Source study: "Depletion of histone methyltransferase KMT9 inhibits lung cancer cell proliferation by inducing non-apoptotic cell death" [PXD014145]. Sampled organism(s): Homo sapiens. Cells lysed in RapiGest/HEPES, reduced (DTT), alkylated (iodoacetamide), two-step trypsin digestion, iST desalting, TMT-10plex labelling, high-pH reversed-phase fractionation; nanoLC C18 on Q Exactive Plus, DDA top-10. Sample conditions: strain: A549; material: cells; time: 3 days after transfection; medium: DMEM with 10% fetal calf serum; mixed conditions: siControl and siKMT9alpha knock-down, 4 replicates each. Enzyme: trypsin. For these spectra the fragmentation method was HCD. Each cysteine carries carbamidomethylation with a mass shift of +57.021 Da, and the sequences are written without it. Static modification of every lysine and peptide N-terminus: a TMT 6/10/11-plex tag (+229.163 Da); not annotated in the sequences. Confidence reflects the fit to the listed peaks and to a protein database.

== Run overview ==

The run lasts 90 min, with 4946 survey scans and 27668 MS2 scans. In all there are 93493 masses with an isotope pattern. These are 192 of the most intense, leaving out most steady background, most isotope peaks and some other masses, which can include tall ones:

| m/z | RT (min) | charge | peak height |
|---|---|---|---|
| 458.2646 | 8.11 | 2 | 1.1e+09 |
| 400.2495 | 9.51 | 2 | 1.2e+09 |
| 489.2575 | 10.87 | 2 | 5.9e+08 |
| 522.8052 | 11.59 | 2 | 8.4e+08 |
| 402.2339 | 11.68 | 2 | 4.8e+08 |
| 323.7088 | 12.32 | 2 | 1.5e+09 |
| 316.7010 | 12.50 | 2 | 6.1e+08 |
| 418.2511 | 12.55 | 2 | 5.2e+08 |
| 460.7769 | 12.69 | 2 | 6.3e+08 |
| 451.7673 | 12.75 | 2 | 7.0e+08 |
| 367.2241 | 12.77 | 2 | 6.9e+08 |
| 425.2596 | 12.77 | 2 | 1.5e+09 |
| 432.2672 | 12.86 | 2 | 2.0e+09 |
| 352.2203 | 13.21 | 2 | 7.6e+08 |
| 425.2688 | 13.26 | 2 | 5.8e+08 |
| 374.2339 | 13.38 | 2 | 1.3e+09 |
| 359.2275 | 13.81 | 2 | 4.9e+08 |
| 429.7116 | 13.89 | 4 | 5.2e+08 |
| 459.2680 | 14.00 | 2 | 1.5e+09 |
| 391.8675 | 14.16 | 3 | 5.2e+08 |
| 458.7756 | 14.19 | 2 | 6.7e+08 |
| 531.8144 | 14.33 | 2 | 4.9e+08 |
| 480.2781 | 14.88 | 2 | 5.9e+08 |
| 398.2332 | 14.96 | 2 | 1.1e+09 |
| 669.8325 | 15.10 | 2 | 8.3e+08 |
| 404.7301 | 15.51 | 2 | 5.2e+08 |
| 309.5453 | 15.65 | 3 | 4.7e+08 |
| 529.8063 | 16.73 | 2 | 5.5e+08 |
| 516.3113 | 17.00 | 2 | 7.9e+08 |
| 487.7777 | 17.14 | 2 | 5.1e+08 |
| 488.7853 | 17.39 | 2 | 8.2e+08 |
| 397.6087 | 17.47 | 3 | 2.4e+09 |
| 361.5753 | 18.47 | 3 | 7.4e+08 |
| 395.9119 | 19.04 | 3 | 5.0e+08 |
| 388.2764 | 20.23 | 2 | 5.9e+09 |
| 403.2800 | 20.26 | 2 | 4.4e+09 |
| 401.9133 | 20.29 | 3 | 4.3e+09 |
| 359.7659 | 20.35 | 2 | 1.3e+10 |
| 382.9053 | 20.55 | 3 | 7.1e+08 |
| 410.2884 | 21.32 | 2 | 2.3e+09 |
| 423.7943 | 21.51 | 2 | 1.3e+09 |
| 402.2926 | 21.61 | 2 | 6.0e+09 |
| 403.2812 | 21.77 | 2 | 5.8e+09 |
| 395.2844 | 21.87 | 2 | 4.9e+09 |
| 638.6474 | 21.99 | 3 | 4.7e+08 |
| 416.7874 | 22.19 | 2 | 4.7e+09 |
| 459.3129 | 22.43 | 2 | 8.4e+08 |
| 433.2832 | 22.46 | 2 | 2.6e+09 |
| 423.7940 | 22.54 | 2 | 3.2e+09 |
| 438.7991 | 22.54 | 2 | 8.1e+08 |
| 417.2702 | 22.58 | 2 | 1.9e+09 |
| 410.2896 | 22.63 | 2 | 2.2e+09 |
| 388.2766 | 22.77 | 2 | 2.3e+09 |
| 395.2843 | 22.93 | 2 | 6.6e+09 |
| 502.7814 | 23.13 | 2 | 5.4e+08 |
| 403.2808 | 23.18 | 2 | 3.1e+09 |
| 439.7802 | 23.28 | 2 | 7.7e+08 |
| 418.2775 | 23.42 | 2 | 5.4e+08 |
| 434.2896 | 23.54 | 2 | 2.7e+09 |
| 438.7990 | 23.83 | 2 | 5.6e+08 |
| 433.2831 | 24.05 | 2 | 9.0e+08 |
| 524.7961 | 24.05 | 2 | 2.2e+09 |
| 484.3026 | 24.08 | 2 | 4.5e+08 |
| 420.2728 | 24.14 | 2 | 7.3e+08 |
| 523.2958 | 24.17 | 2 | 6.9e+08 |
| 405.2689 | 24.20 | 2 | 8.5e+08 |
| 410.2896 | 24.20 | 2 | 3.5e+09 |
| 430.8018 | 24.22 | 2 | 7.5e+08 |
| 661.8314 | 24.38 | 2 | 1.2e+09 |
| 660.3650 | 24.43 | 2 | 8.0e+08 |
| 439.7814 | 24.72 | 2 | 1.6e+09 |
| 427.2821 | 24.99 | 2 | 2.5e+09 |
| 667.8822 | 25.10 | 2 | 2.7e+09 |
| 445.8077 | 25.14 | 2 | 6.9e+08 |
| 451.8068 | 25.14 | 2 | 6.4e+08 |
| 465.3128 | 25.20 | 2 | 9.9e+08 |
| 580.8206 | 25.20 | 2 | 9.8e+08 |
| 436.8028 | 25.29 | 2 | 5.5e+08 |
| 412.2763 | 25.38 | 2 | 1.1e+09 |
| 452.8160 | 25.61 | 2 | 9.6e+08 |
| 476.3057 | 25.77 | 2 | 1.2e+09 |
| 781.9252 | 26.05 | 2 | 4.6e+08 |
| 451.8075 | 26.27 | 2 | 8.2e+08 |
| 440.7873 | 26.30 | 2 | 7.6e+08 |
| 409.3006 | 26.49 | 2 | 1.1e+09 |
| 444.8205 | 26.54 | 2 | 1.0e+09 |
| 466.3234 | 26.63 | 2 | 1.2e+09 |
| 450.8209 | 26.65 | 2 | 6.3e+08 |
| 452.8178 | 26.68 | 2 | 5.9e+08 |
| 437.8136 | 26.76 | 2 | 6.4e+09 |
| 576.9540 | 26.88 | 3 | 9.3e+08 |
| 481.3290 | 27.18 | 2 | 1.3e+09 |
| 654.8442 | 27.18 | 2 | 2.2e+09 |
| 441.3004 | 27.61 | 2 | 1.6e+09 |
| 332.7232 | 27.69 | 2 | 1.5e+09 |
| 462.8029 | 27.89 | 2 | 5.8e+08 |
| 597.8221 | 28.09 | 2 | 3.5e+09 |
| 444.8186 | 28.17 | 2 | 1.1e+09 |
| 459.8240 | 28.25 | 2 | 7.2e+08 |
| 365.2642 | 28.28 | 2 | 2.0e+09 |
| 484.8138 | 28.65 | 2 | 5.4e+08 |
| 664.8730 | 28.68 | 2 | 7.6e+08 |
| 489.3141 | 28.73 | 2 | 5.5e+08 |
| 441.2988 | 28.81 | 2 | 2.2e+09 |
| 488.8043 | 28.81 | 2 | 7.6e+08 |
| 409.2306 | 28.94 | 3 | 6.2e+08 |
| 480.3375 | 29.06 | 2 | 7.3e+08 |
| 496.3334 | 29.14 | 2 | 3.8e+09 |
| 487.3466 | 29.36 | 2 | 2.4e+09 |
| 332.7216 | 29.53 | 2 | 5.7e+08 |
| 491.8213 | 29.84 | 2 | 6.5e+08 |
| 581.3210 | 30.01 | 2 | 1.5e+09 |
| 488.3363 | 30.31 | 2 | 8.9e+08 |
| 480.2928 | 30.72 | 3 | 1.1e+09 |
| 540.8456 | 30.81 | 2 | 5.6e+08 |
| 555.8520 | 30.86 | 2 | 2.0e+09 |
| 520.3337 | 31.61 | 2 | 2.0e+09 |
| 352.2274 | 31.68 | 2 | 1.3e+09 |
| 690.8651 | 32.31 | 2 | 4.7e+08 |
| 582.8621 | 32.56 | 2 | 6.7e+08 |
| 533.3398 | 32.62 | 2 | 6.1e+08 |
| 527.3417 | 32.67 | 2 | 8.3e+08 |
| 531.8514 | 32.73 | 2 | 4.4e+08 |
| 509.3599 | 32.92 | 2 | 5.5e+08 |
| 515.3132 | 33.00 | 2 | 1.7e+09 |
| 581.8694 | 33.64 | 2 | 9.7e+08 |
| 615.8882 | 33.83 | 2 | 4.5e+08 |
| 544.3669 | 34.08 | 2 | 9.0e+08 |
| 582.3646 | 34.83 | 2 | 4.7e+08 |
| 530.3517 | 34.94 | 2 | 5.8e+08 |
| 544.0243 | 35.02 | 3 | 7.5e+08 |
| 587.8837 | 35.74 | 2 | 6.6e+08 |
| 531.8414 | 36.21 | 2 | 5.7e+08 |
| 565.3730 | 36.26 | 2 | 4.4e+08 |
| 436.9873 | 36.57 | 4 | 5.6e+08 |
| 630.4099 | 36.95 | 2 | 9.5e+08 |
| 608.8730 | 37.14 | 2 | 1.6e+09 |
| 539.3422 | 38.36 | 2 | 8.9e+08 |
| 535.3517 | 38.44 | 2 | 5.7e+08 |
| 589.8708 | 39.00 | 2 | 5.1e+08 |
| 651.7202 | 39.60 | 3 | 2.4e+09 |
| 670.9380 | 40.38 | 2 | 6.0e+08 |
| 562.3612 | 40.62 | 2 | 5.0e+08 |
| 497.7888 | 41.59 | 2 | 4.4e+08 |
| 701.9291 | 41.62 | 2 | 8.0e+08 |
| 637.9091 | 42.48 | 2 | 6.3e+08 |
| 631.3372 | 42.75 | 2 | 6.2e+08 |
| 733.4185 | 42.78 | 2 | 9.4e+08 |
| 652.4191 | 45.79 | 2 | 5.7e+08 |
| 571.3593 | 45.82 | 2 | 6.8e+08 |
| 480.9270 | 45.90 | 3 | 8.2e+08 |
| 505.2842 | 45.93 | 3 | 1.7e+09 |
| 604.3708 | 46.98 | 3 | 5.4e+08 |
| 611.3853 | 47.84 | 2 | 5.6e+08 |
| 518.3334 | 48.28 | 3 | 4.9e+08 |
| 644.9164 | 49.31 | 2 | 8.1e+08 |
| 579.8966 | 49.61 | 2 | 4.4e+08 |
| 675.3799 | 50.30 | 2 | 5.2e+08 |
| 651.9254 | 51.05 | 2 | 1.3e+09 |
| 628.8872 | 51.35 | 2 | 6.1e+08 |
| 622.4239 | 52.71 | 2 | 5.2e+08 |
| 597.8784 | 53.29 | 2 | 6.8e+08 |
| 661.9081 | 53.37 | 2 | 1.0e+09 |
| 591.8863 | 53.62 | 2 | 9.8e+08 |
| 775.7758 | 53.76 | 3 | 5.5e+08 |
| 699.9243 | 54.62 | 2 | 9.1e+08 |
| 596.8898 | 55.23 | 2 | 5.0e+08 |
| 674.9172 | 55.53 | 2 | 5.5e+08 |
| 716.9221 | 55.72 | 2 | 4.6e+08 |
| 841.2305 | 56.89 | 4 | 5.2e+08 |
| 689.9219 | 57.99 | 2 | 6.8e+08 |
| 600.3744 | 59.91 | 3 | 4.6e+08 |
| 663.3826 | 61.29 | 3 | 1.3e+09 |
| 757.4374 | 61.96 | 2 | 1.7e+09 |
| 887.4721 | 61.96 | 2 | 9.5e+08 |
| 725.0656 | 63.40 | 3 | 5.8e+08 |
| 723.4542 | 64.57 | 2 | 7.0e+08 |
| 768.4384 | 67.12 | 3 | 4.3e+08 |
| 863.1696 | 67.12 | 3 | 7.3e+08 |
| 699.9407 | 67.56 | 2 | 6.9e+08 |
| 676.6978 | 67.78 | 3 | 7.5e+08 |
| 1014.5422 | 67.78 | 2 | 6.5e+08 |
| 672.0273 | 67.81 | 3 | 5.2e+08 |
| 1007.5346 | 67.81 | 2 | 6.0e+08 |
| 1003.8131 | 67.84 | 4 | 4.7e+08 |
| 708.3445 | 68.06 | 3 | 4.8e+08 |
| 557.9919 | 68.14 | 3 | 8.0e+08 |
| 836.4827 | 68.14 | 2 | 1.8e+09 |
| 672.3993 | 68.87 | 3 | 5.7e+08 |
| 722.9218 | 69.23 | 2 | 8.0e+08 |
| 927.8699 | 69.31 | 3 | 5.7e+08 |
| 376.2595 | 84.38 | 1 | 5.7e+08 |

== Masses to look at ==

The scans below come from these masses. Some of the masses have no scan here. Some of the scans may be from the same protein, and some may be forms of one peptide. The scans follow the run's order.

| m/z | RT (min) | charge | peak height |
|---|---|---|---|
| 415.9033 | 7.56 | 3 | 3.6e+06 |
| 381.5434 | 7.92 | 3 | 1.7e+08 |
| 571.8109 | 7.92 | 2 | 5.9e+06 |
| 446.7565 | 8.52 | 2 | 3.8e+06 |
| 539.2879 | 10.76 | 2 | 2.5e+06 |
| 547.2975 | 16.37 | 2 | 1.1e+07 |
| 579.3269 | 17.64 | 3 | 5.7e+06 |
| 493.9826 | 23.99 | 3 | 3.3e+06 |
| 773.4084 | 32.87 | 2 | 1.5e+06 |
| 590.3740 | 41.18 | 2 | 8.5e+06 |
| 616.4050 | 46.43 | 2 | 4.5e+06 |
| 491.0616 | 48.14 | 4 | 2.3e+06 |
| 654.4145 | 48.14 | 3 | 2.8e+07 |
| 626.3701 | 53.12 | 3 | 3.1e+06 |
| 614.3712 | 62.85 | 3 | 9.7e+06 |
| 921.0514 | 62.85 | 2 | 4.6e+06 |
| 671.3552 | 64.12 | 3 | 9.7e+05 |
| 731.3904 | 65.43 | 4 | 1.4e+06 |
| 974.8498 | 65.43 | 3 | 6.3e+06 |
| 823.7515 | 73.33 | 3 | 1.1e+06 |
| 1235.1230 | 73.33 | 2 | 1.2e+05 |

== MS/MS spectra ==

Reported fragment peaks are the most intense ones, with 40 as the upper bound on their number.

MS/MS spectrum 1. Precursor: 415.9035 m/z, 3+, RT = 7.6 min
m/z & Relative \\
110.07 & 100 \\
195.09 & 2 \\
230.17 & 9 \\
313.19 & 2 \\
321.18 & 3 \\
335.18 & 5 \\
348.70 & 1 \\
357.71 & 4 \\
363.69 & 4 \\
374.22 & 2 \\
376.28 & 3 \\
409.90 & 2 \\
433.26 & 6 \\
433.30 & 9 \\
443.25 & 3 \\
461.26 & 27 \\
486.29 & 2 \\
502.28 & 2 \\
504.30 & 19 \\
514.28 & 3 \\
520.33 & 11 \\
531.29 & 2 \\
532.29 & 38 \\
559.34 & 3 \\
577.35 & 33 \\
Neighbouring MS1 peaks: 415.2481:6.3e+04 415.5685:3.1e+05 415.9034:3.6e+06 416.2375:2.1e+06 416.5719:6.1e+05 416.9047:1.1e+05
Interpretation: SGSAHGSGK (near certain)
From: Transformer-2 protein homolog beta (TRA2B, P62995)
Peak assignments: 110.07 Imm-H; 195.09 int(HG); 230.17 cleaved tag; 335.18 b5^2+; 348.70 y5-H2O^2+; 357.71 y5^2+; 363.69 b6^2+; 374.22 b2; 376.28 y1; 409.90 precursor-H2O^3+; 433.26 a3; 433.30 y2; 443.25 b3-H2O; 461.26 b3; 504.30 a4; 514.28 b4-H2O; 520.33 y3; 532.29 b4; 559.34 y4-H2O; 577.35 y4

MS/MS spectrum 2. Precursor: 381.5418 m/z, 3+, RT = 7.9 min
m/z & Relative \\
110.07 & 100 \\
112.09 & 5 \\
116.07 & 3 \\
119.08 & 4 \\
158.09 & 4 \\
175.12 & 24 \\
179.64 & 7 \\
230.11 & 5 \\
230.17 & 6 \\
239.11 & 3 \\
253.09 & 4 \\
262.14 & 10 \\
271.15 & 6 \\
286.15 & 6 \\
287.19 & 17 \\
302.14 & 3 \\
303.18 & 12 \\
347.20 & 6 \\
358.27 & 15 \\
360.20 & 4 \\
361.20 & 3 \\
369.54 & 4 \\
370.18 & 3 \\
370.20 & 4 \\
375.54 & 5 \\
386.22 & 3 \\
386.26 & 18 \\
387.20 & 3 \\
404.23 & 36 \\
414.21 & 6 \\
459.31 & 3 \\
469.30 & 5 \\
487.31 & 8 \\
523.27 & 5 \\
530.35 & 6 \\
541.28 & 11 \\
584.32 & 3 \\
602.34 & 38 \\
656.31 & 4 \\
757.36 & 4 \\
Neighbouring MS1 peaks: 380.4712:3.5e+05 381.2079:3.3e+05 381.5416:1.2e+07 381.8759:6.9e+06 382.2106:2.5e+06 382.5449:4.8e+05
Interpretation: GVTDHTQR (near certain)
From: Cytoplasmic dynein 1 heavy chain 1 (DYNC1H1, Q14204)
Peak assignments: 110.07 Imm-H; 112.09 Imm-R-NH3; 158.09 y1-NH3; 175.12 y1; 230.11 int(TQ); 230.17 cleaved tag; 239.11 int(HT); 253.09 int(DH); 262.14 y4-H2O^2+; 271.15 y4^2+; 286.15 y2-NH3; 287.19 b1; 303.18 y2; 358.27 a2; 361.20 b5-H2O^2+; 370.18 y6-H2O^2+; 370.20 b5^2+; 375.54 precursor-H2O^3+; 386.22 y3-H2O; 386.26 b2; 387.20 y3-NH3; 404.23 y3; 459.31 a3; 469.30 b3-H2O; 487.31 b3; 523.27 y4-H2O; 541.28 y4; 584.32 b4-H2O; 602.34 b4; 656.31 y5; 757.36 y6

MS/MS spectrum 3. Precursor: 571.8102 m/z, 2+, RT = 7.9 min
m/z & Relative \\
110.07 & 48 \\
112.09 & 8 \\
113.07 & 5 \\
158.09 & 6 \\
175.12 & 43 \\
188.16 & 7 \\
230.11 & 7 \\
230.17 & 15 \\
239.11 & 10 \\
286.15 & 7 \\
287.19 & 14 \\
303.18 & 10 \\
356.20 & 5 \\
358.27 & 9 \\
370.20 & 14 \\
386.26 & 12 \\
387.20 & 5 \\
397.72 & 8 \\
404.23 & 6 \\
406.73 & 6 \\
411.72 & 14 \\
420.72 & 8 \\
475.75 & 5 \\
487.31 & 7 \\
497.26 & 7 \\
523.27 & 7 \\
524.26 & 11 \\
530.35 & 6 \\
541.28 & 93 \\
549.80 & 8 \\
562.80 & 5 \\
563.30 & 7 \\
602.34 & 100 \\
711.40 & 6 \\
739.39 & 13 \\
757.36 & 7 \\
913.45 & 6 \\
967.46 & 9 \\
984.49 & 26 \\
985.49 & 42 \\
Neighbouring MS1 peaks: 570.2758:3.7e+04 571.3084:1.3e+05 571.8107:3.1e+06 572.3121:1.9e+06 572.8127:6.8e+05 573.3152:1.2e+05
Same neutral mass as scan 2, in a different charge state and at about the same time. Shared peaks include that scan's b3, b4, b5^2+, y1, y2, y3, y4 and y6.
Interpretation: GVTDHTQR (near certain)
From: Cytoplasmic dynein 1 heavy chain 1 (DYNC1H1, Q14204)
Peak assignments: 110.07 Imm-H; 112.09 Imm-R-NH3; 158.09 y1-NH3; 175.12 y1; 230.11 int(TQ); 230.17 cleaved tag; 239.11 int(HT); 286.15 y2-NH3; 287.19 b1; 303.18 y2; 358.27 a2; 370.20 b5^2+; 386.26 b2; 387.20 y3-NH3; 404.23 y3; 411.72 b6-H2O^2+; 420.72 b6^2+; 475.75 b7-H2O^2+; 487.31 b3; 523.27 y4-H2O; 524.26 y4-NH3; 541.28 y4; 562.80 precursor-H2O^2+; 563.30 precursor-NH3^2+; 602.34 b4; 711.40 a5; 739.39 b5; 757.36 y6

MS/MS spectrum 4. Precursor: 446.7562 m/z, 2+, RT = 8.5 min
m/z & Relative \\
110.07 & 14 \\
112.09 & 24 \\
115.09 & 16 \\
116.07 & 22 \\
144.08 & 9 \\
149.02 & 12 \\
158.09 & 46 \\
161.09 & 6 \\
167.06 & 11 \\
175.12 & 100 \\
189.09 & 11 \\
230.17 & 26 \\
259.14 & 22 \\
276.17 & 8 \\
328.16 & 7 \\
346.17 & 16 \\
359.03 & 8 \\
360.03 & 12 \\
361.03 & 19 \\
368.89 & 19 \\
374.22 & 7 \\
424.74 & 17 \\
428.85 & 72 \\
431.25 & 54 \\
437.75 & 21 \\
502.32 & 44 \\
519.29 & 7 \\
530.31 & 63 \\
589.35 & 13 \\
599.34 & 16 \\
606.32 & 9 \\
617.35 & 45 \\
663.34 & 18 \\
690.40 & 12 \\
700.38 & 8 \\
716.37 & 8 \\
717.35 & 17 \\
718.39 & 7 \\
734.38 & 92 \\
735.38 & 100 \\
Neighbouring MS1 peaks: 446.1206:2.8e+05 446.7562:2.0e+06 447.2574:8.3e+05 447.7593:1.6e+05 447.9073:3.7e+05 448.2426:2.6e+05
Interpretation: GSGVSTR (near certain)
From: Signal recognition particle subunit SRP54 (SRP54, P61011)
Peak assignments: 112.09 Imm-R-NH3; 158.09 y1-NH3; 161.09 int(ST-CO); 175.12 y1; 189.09 int(ST); 230.17 cleaved tag; 259.14 y2-NH3; 276.17 y2; 346.17 y3-NH3; 374.22 b2; 431.25 b3; 437.75 precursor-H2O^2+; 502.32 a4; 519.29 y5; 530.31 b4; 589.35 a5; 599.34 b5-H2O; 606.32 y6; 617.35 b5; 690.40 a6; 700.38 b6-H2O; 718.39 b6

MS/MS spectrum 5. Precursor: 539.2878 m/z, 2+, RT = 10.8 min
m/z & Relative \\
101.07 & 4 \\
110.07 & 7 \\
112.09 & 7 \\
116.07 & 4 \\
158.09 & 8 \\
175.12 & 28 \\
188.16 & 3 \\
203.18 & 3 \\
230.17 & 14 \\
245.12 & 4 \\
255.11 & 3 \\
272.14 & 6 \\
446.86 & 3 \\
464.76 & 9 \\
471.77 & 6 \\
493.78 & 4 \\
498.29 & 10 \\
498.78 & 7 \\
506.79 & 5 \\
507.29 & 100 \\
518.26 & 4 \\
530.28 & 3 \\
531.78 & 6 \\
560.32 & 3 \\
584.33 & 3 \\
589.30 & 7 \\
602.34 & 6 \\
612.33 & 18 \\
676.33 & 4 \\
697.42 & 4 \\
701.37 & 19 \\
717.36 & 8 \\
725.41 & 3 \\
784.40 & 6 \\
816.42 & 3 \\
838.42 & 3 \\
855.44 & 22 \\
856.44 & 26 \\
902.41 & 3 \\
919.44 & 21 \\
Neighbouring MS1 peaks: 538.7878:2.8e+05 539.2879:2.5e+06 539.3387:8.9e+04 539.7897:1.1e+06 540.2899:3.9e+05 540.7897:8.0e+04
Interpretation: CQAQVSR (likely)
From: 6-pyruvoyl tetrahydrobiopterin synthase (PTS, Q03393), if the peptide is right
Peak assignments: 101.07 Imm-Q; 112.09 Imm-R-NH3; 158.09 y1-NH3; 175.12 y1; 230.17 cleaved tag; 245.12 y2-NH3; 518.26 b2; 530.28 precursor-H2O^2+; 560.32 y5; 589.30 b3; 717.36 b4; 816.42 b5

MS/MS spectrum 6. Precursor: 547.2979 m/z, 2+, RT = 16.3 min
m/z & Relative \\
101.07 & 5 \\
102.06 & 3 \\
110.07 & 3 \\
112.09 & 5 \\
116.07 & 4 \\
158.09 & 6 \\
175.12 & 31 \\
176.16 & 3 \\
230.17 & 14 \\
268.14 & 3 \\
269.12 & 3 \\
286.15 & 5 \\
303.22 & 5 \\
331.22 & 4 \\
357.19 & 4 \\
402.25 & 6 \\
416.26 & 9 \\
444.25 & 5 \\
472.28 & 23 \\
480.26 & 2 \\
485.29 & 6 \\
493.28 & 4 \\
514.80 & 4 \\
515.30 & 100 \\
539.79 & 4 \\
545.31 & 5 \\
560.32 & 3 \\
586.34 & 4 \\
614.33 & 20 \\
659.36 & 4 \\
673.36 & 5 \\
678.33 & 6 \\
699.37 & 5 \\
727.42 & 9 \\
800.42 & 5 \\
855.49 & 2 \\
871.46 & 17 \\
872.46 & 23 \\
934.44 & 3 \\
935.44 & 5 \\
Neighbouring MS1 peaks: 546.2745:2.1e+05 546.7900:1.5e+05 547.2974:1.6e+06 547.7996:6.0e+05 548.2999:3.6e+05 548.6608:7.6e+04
Interpretation: TAM(+15.99)ELQR (near certain)
From: SWI/SNF-related matrix-associated actin-dependent regulator of chromatin subfamily A member 5 (SMARCA5, O60264)
Peak assignments: 101.07 Imm-Q; 102.06 Imm-E; 112.09 Imm-R-NH3; 158.09 y1-NH3; 175.12 y1; 230.17 cleaved tag; 286.15 y2-NH3; 303.22 a1; 331.22 b1; 402.25 b2; 416.26 y3; 485.29 b3-CH4SO; 515.30 precursor-CH4SO^2+; 545.31 y4; 614.33 b4-CH4SO; 678.33 b4; 699.37 y6-CH4SO; 727.42 b5-CH4SO

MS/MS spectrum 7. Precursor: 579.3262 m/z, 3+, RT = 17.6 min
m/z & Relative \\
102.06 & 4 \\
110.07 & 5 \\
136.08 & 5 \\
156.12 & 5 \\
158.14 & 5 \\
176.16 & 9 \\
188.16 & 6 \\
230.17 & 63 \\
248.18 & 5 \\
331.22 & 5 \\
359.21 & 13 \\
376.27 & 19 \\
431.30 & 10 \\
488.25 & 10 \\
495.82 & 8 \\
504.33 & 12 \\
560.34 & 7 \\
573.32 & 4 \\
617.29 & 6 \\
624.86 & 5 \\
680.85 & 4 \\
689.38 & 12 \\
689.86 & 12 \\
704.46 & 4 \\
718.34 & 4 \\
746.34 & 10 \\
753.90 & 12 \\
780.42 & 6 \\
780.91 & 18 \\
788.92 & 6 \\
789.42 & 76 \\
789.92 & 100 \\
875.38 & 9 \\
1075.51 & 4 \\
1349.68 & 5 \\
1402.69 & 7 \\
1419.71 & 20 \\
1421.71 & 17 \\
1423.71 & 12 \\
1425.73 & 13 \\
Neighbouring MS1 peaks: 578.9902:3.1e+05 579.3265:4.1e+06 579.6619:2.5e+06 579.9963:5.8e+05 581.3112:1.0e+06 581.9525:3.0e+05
Interpretation: EEEEEKQK (near certain)
From: Nucleolar protein 10 (NOL10, Q9BSC4) (or a close relative)
Peak assignments: 102.06 Imm-E; 230.17 cleaved tag; 331.22 a1; 359.21 b1; 376.27 y1; 431.30 y3^2+; 488.25 b2; 495.82 y4^2+; 504.33 y2; 560.34 y5^2+; 573.32 precursor-H2O^3+; 617.29 b3; 624.86 y6^2+; 680.85 b7^2+; 689.38 y7^2+; 718.34 a4; 746.34 b4; 875.38 b5

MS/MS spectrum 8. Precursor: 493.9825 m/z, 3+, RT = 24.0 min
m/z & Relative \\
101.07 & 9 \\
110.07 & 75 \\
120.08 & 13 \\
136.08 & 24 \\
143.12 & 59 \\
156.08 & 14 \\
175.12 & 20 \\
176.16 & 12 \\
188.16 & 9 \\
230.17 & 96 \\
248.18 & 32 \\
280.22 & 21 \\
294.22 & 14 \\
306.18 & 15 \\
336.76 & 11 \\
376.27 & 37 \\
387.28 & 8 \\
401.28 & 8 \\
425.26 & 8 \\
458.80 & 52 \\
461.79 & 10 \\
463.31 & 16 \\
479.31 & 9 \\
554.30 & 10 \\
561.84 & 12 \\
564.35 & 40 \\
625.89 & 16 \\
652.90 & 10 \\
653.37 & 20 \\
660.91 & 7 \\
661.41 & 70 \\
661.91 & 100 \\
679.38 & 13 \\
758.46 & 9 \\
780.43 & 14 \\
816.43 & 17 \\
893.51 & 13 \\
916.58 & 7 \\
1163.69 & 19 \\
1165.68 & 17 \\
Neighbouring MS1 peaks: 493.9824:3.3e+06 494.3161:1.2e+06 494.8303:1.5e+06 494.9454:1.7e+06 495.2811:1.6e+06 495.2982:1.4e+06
Interpretation: KLTDTSK (near certain)
From: Cell division cycle and apoptosis regulator protein 1 (CCAR1, Q8IX12)
Peak assignments: 230.17 cleaved tag; 294.22 b1^2+; 376.27 y1; 401.28 b3^2+; 458.80 b4^2+; 463.31 y2; 564.35 y3; 679.38 y4; 780.43 y5; 893.51 y6; 916.58 b4

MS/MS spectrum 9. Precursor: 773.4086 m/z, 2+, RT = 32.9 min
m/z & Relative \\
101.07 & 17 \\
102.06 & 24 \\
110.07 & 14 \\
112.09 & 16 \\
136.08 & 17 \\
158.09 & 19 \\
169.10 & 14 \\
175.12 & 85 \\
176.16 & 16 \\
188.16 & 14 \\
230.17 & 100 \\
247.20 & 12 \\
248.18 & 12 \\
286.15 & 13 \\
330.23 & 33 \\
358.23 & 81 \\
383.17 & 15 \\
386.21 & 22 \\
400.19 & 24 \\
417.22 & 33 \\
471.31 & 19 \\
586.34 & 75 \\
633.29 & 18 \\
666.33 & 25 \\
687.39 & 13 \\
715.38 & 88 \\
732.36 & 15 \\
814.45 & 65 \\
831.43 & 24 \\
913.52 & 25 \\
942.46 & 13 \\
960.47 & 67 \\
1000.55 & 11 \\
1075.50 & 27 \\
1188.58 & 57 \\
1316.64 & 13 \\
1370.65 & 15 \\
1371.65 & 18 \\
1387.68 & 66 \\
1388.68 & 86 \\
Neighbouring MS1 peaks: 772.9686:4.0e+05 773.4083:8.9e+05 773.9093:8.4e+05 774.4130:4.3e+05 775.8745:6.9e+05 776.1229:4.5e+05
Interpretation: QLDEVVSENQR (near certain)
From: Cyclic AMP-dependent transcription factor ATF-6 alpha (ATF6, P18850)
Peak assignments: 101.07 Imm-Q; 102.06 Imm-E; 112.09 Imm-R-NH3; 158.09 y1-NH3; 175.12 y1; 230.17 cleaved tag; 286.15 y2-NH3; 330.23 a1; 358.23 b1; 400.19 y3-NH3; 417.22 y3; 471.31 b2; 586.34 b3; 633.29 y5; 687.39 a4; 715.38 b4; 732.36 y6; 814.45 b5; 831.43 y7; 913.52 b6; 942.46 y8-H2O; 960.47 y8; 1000.55 b7; 1075.50 y9; 1188.58 y10

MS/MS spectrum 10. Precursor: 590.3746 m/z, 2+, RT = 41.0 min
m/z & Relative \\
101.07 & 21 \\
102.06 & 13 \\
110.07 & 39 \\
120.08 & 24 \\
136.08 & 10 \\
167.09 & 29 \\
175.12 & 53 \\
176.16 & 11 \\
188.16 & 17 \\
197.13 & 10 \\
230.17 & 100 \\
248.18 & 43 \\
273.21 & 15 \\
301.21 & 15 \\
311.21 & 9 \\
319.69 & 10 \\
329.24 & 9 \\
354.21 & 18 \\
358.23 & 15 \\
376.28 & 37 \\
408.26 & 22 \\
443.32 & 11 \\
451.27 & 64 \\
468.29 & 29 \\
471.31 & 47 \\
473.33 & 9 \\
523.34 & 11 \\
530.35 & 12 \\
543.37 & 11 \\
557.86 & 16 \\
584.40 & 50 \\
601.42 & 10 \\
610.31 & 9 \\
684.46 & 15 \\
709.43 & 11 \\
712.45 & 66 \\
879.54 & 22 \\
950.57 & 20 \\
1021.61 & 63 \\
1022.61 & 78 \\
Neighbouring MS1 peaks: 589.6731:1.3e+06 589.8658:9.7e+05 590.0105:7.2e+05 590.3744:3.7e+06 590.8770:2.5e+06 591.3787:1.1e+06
Interpretation: AGLLQPPVR (near certain)
From: Cell division cycle and apoptosis regulator protein 1 (CCAR1, Q8IX12)
Peak assignments: 101.07 Imm-Q; 175.12 y1; 230.17 cleaved tag; 273.21 a1; 301.21 b1; 354.21 y3-NH3; 358.23 b2; 443.32 a3; 451.27 y4-NH3; 468.29 y4; 471.31 b3; 584.40 b4; 684.46 a5; 709.43 y6; 712.45 b5; 879.54 y8

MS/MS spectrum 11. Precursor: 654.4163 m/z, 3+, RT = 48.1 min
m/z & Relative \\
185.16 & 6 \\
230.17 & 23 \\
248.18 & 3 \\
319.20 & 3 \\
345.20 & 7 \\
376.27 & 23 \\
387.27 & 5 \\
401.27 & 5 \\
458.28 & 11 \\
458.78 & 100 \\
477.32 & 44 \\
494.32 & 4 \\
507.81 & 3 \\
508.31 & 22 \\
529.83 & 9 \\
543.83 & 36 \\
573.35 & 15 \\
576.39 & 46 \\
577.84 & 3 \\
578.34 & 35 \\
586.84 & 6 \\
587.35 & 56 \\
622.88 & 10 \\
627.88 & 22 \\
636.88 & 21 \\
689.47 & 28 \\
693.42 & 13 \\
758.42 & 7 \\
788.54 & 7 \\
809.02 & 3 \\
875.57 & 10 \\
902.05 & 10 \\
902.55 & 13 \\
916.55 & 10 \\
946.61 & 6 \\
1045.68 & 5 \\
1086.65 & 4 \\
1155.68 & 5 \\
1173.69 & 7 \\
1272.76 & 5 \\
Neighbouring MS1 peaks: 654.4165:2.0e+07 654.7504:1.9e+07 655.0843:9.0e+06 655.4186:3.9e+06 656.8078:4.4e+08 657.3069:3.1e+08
Interpretation: DKVDVASVIVTK (near certain)
From: Signal recognition particle subunit SRP54 (SRP54, P61011)
Peak assignments: 230.17 cleaved tag; 345.20 b1; 376.27 y1; 401.27 b3^2+; 458.78 b4^2+; 477.32 y2; 508.31 b5^2+; 543.83 b6^2+; 576.39 y3; 578.34 b7-H2O^2+; 587.35 b7^2+; 627.88 b8-H2O^2+; 636.88 b8^2+; 689.47 y4; 693.42 b9^2+; 788.54 y5; 809.02 y11^2+; 875.57 y6; 916.55 b4; 946.61 y7; 1045.68 y8; 1086.65 b6; 1155.68 b7-H2O; 1173.69 b7; 1272.76 b8

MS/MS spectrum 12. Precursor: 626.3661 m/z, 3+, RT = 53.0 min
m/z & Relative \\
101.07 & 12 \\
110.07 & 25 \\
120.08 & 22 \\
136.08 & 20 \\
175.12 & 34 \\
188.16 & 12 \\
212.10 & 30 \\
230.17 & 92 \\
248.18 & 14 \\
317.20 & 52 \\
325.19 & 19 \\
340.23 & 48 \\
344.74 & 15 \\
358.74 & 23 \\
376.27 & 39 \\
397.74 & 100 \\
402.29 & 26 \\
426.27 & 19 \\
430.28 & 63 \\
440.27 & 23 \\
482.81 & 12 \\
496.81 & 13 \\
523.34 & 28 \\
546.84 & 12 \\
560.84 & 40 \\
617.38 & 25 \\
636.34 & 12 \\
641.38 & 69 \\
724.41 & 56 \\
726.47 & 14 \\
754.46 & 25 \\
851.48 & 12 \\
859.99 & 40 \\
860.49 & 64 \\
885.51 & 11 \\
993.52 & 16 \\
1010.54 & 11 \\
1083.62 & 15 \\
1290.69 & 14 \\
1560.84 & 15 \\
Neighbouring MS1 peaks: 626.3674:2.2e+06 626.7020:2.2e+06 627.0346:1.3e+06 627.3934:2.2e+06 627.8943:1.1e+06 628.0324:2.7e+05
Interpretation: SLPNILTDDRFK (near certain)
From: Nucleolar protein 10 (NOL10, Q9BSC4)
Peak assignments: 120.08 Imm-F; 212.10 int(PN); 230.17 cleaved tag; 317.20 b1; 325.19 int(LPN); 340.23 y3^2+; 376.27 y1; 397.74 y4^2+; 402.29 a2; 430.28 b2; 523.34 y2; 641.38 b4; 724.41 y10^2+; 726.47 a5; 754.46 b5; 993.52 y6-NH3; 1010.54 y6; 1083.62 b8

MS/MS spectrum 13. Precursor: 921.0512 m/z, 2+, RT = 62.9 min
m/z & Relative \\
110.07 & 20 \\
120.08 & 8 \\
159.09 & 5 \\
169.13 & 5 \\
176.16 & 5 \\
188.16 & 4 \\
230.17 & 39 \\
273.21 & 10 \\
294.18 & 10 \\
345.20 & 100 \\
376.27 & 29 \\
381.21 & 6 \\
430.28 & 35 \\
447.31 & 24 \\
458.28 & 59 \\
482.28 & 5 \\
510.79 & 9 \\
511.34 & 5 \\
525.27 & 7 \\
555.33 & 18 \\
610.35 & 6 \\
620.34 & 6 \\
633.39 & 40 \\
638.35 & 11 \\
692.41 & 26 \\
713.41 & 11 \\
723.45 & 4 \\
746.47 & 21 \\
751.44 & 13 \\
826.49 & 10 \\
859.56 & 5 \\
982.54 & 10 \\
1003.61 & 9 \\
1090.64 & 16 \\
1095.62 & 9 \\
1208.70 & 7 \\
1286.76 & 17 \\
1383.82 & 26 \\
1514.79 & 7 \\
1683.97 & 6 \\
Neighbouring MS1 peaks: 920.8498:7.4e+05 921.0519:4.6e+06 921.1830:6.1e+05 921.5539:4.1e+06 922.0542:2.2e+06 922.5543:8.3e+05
Interpretation: DLPPVSGSIIWAK (near certain)
From: Cytoplasmic dynein 1 heavy chain 1 (DYNC1H1, Q14204)
Peak assignments: 159.09 Imm-W; 230.17 cleaved tag; 294.18 int(PPV); 345.20 b1; 376.27 y1; 381.21 int(PPVS); 430.28 a2; 447.31 y2; 458.28 b2; 525.27 int(PPVSGS); 555.33 b3; 633.39 y3; 692.41 y11^2+; 746.47 y4; 859.56 y5; 982.54 b8; 1003.61 y7; 1090.64 y8; 1095.62 b9; 1208.70 b10; 1286.76 y10; 1383.82 y11

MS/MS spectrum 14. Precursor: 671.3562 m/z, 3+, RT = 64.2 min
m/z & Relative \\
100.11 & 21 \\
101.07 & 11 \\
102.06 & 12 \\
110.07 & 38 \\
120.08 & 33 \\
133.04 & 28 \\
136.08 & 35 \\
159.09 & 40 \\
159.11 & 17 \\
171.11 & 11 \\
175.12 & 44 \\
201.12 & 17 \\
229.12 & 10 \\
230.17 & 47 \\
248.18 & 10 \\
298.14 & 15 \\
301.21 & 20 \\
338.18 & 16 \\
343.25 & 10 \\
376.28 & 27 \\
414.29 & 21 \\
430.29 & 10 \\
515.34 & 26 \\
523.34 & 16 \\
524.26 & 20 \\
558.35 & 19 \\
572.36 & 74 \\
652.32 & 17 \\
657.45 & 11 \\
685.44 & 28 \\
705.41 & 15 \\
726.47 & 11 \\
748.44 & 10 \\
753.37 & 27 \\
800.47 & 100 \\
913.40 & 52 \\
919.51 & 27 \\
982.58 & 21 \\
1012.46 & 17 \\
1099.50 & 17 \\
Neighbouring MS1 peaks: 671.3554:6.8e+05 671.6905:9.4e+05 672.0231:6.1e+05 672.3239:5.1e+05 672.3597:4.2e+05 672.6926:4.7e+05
Interpretation: ALTGIDLSVCTQWYR (near certain)
From: Cell division cycle and apoptosis regulator protein 1 (CCAR1, Q8IX12)
Peak assignments: 101.07 Imm-Q; 133.04 Imm-C(cam); 136.08 Imm-Y; 159.09 Imm-W; 171.11 int(GI); 175.12 y1; 201.12 int(LS); 229.12 int(ID); 230.17 cleaved tag; 301.21 b1; 338.18 y2; 414.29 b2; 515.34 b3; 524.26 y3; 572.36 b4; 652.32 y4; 657.45 a5; 685.44 b5; 753.37 y5; 800.47 b6; 913.40 y6; 982.58 b8-H2O; 1012.46 y7; 1099.50 y8

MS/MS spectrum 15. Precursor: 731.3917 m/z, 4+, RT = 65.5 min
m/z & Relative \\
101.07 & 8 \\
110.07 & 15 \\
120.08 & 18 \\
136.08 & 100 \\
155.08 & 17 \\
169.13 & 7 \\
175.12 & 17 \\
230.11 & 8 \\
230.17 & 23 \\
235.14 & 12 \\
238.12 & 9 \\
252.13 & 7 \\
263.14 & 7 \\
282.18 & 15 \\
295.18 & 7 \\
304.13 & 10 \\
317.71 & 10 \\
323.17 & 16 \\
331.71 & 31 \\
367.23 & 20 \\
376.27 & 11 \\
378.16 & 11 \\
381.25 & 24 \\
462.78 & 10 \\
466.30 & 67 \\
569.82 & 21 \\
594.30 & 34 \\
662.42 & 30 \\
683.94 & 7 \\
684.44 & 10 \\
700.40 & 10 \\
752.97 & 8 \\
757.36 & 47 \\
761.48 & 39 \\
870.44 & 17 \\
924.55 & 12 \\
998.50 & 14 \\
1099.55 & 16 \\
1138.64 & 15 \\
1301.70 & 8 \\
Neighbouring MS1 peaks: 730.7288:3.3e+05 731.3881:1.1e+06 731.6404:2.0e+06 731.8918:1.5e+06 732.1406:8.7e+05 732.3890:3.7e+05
Interpretation: HVPVVYVDYPGPASLTQIYGTFNR (near certain)
From: Cytoplasmic dynein 1 heavy chain 1 (DYNC1H1, Q14204)
Peak assignments: 101.07 Imm-Q; 110.07 Imm-H; 120.08 Imm-F; 136.08 Imm-Y; 155.08 int(PG); 175.12 y1; 230.11 int(TQ); 230.17 cleaved tag; 235.14 int(VY-CO); 252.13 int(PGP); 263.14 int(VY); 282.18 b3^2+; 323.17 int(PGPA); 331.71 b4^2+; 367.23 b1; 378.16 int(YVD); 381.25 b5^2+; 462.78 b6^2+; 466.30 b2; 569.82 b8^2+; 594.30 y5; 662.42 b4; 757.36 y6; 761.48 b5; 870.44 y7; 924.55 b6; 998.50 y8; 1099.55 y9; 1138.64 b8; 1301.70 b9

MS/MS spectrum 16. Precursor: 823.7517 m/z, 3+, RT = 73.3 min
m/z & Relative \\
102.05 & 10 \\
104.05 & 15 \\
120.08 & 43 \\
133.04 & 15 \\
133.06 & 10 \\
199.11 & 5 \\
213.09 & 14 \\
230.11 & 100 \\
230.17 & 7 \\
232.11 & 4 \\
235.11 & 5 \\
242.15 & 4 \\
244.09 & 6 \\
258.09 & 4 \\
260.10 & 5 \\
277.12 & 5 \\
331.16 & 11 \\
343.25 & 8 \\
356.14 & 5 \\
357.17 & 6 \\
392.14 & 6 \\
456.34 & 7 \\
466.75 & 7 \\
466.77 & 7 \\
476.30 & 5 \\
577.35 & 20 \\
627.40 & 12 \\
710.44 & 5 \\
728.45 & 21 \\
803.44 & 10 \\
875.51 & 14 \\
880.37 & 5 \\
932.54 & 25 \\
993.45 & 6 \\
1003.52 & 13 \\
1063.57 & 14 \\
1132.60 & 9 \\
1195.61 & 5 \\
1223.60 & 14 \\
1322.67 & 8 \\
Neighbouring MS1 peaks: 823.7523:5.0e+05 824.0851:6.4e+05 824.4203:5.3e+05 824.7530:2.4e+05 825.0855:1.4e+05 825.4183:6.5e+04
Interpretation: ILGNTFGMCVLQDFEALTPN (near certain)
From: RNA cytidine acetyltransferase (NAT10, Q9H0A0)
Peak assignments: 102.05 Imm-E; 104.05 Imm-M; 120.08 Imm-F; 133.04 Imm-C(cam); 133.06 y1; 199.11 int(TP); 213.09 y2-NH3; 230.11 y2; 230.17 cleaved tag; 232.11 int(CV-CO); 242.15 int(LQ); 244.09 int(QD); 260.10 int(CV); 277.12 int(FE); 331.16 y3; 343.25 b1; 357.17 int(LQD); 392.14 int(DFE); 456.34 b2; 627.40 b4; 710.44 b5-H2O; 728.45 b5; 875.51 b6; 1063.57 b8; 1195.61 a9; 1223.60 b9; 1322.67 b10

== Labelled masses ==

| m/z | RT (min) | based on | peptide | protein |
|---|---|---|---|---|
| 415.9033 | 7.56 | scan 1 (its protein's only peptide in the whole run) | SGSAHGSGK | TRA2B (rests on one peptide) |
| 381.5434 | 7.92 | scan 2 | GVTDHTQR | DYNC1H1 |
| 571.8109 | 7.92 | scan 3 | GVTDHTQR | DYNC1H1 |
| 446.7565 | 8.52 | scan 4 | GSGVSTR | SRP54 |
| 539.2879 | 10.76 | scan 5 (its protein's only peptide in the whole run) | CQAQVSR (uncertain) | PTS, if the peptide is right (rests on one peptide) |
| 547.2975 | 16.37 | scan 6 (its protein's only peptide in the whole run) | TAM(+15.99)ELQR | SMARCA5 (rests on one peptide) |
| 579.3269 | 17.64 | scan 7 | EEEEEKQK | NOL10 (or a close relative) |
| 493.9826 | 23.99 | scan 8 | KLTDTSK | CCAR1 |
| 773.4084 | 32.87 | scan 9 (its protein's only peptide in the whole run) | QLDEVVSENQR | ATF6 (rests on one peptide) |
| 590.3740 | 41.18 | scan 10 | AGLLQPPVR | CCAR1 |
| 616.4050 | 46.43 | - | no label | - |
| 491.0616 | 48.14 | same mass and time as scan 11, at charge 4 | DKVDVASVIVTK | SRP54 |
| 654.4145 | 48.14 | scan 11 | DKVDVASVIVTK | SRP54 |
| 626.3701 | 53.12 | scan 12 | SLPNILTDDRFK | NOL10 |
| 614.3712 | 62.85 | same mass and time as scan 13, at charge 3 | DLPPVSGSIIWAK | DYNC1H1 |
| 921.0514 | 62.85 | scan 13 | DLPPVSGSIIWAK | DYNC1H1 |
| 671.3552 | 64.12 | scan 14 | ALTGIDLSVCTQWYR | CCAR1 |
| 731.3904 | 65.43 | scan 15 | HVPVVYVDYPGPASLTQIYGTFNR | DYNC1H1 |
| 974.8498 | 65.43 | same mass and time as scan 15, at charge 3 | HVPVVYVDYPGPASLTQIYGTFNR | DYNC1H1 |
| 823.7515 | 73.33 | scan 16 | ILGNTFGMCVLQDFEALTPN | NAT10 |
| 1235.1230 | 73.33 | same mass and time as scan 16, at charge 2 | ILGNTFGMCVLQDFEALTPN | NAT10 |

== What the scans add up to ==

- Scans 2, 3, 13 and 15: 3 peptides of Cytoplasmic dynein 1 heavy chain 1 (DYNC1H1, Q14204). These scans cover residues 640-652, 2730-2753 and 3848-3855 of its 4646 residues.
- Scans 4 and 11: 2 peptides of Signal recognition particle subunit SRP54 (SRP54, P61011). These scans cover residues 238-249 and 409-415 of its 504 residues.
- Scans 7 and 12: 2 peptides of Nucleolar protein 10 (NOL10, Q9BSC4). These scans cover residues 459-466 and 475-486 of its 688 residues. 1 of the peptides could also come from a close relative.
- Scans 8, 10 and 14: 3 peptides of Cell division cycle and apoptosis regulator protein 1 (CCAR1, Q8IX12). These scans cover residues 276-284, 530-544 and 978-984 of its 1150 residues.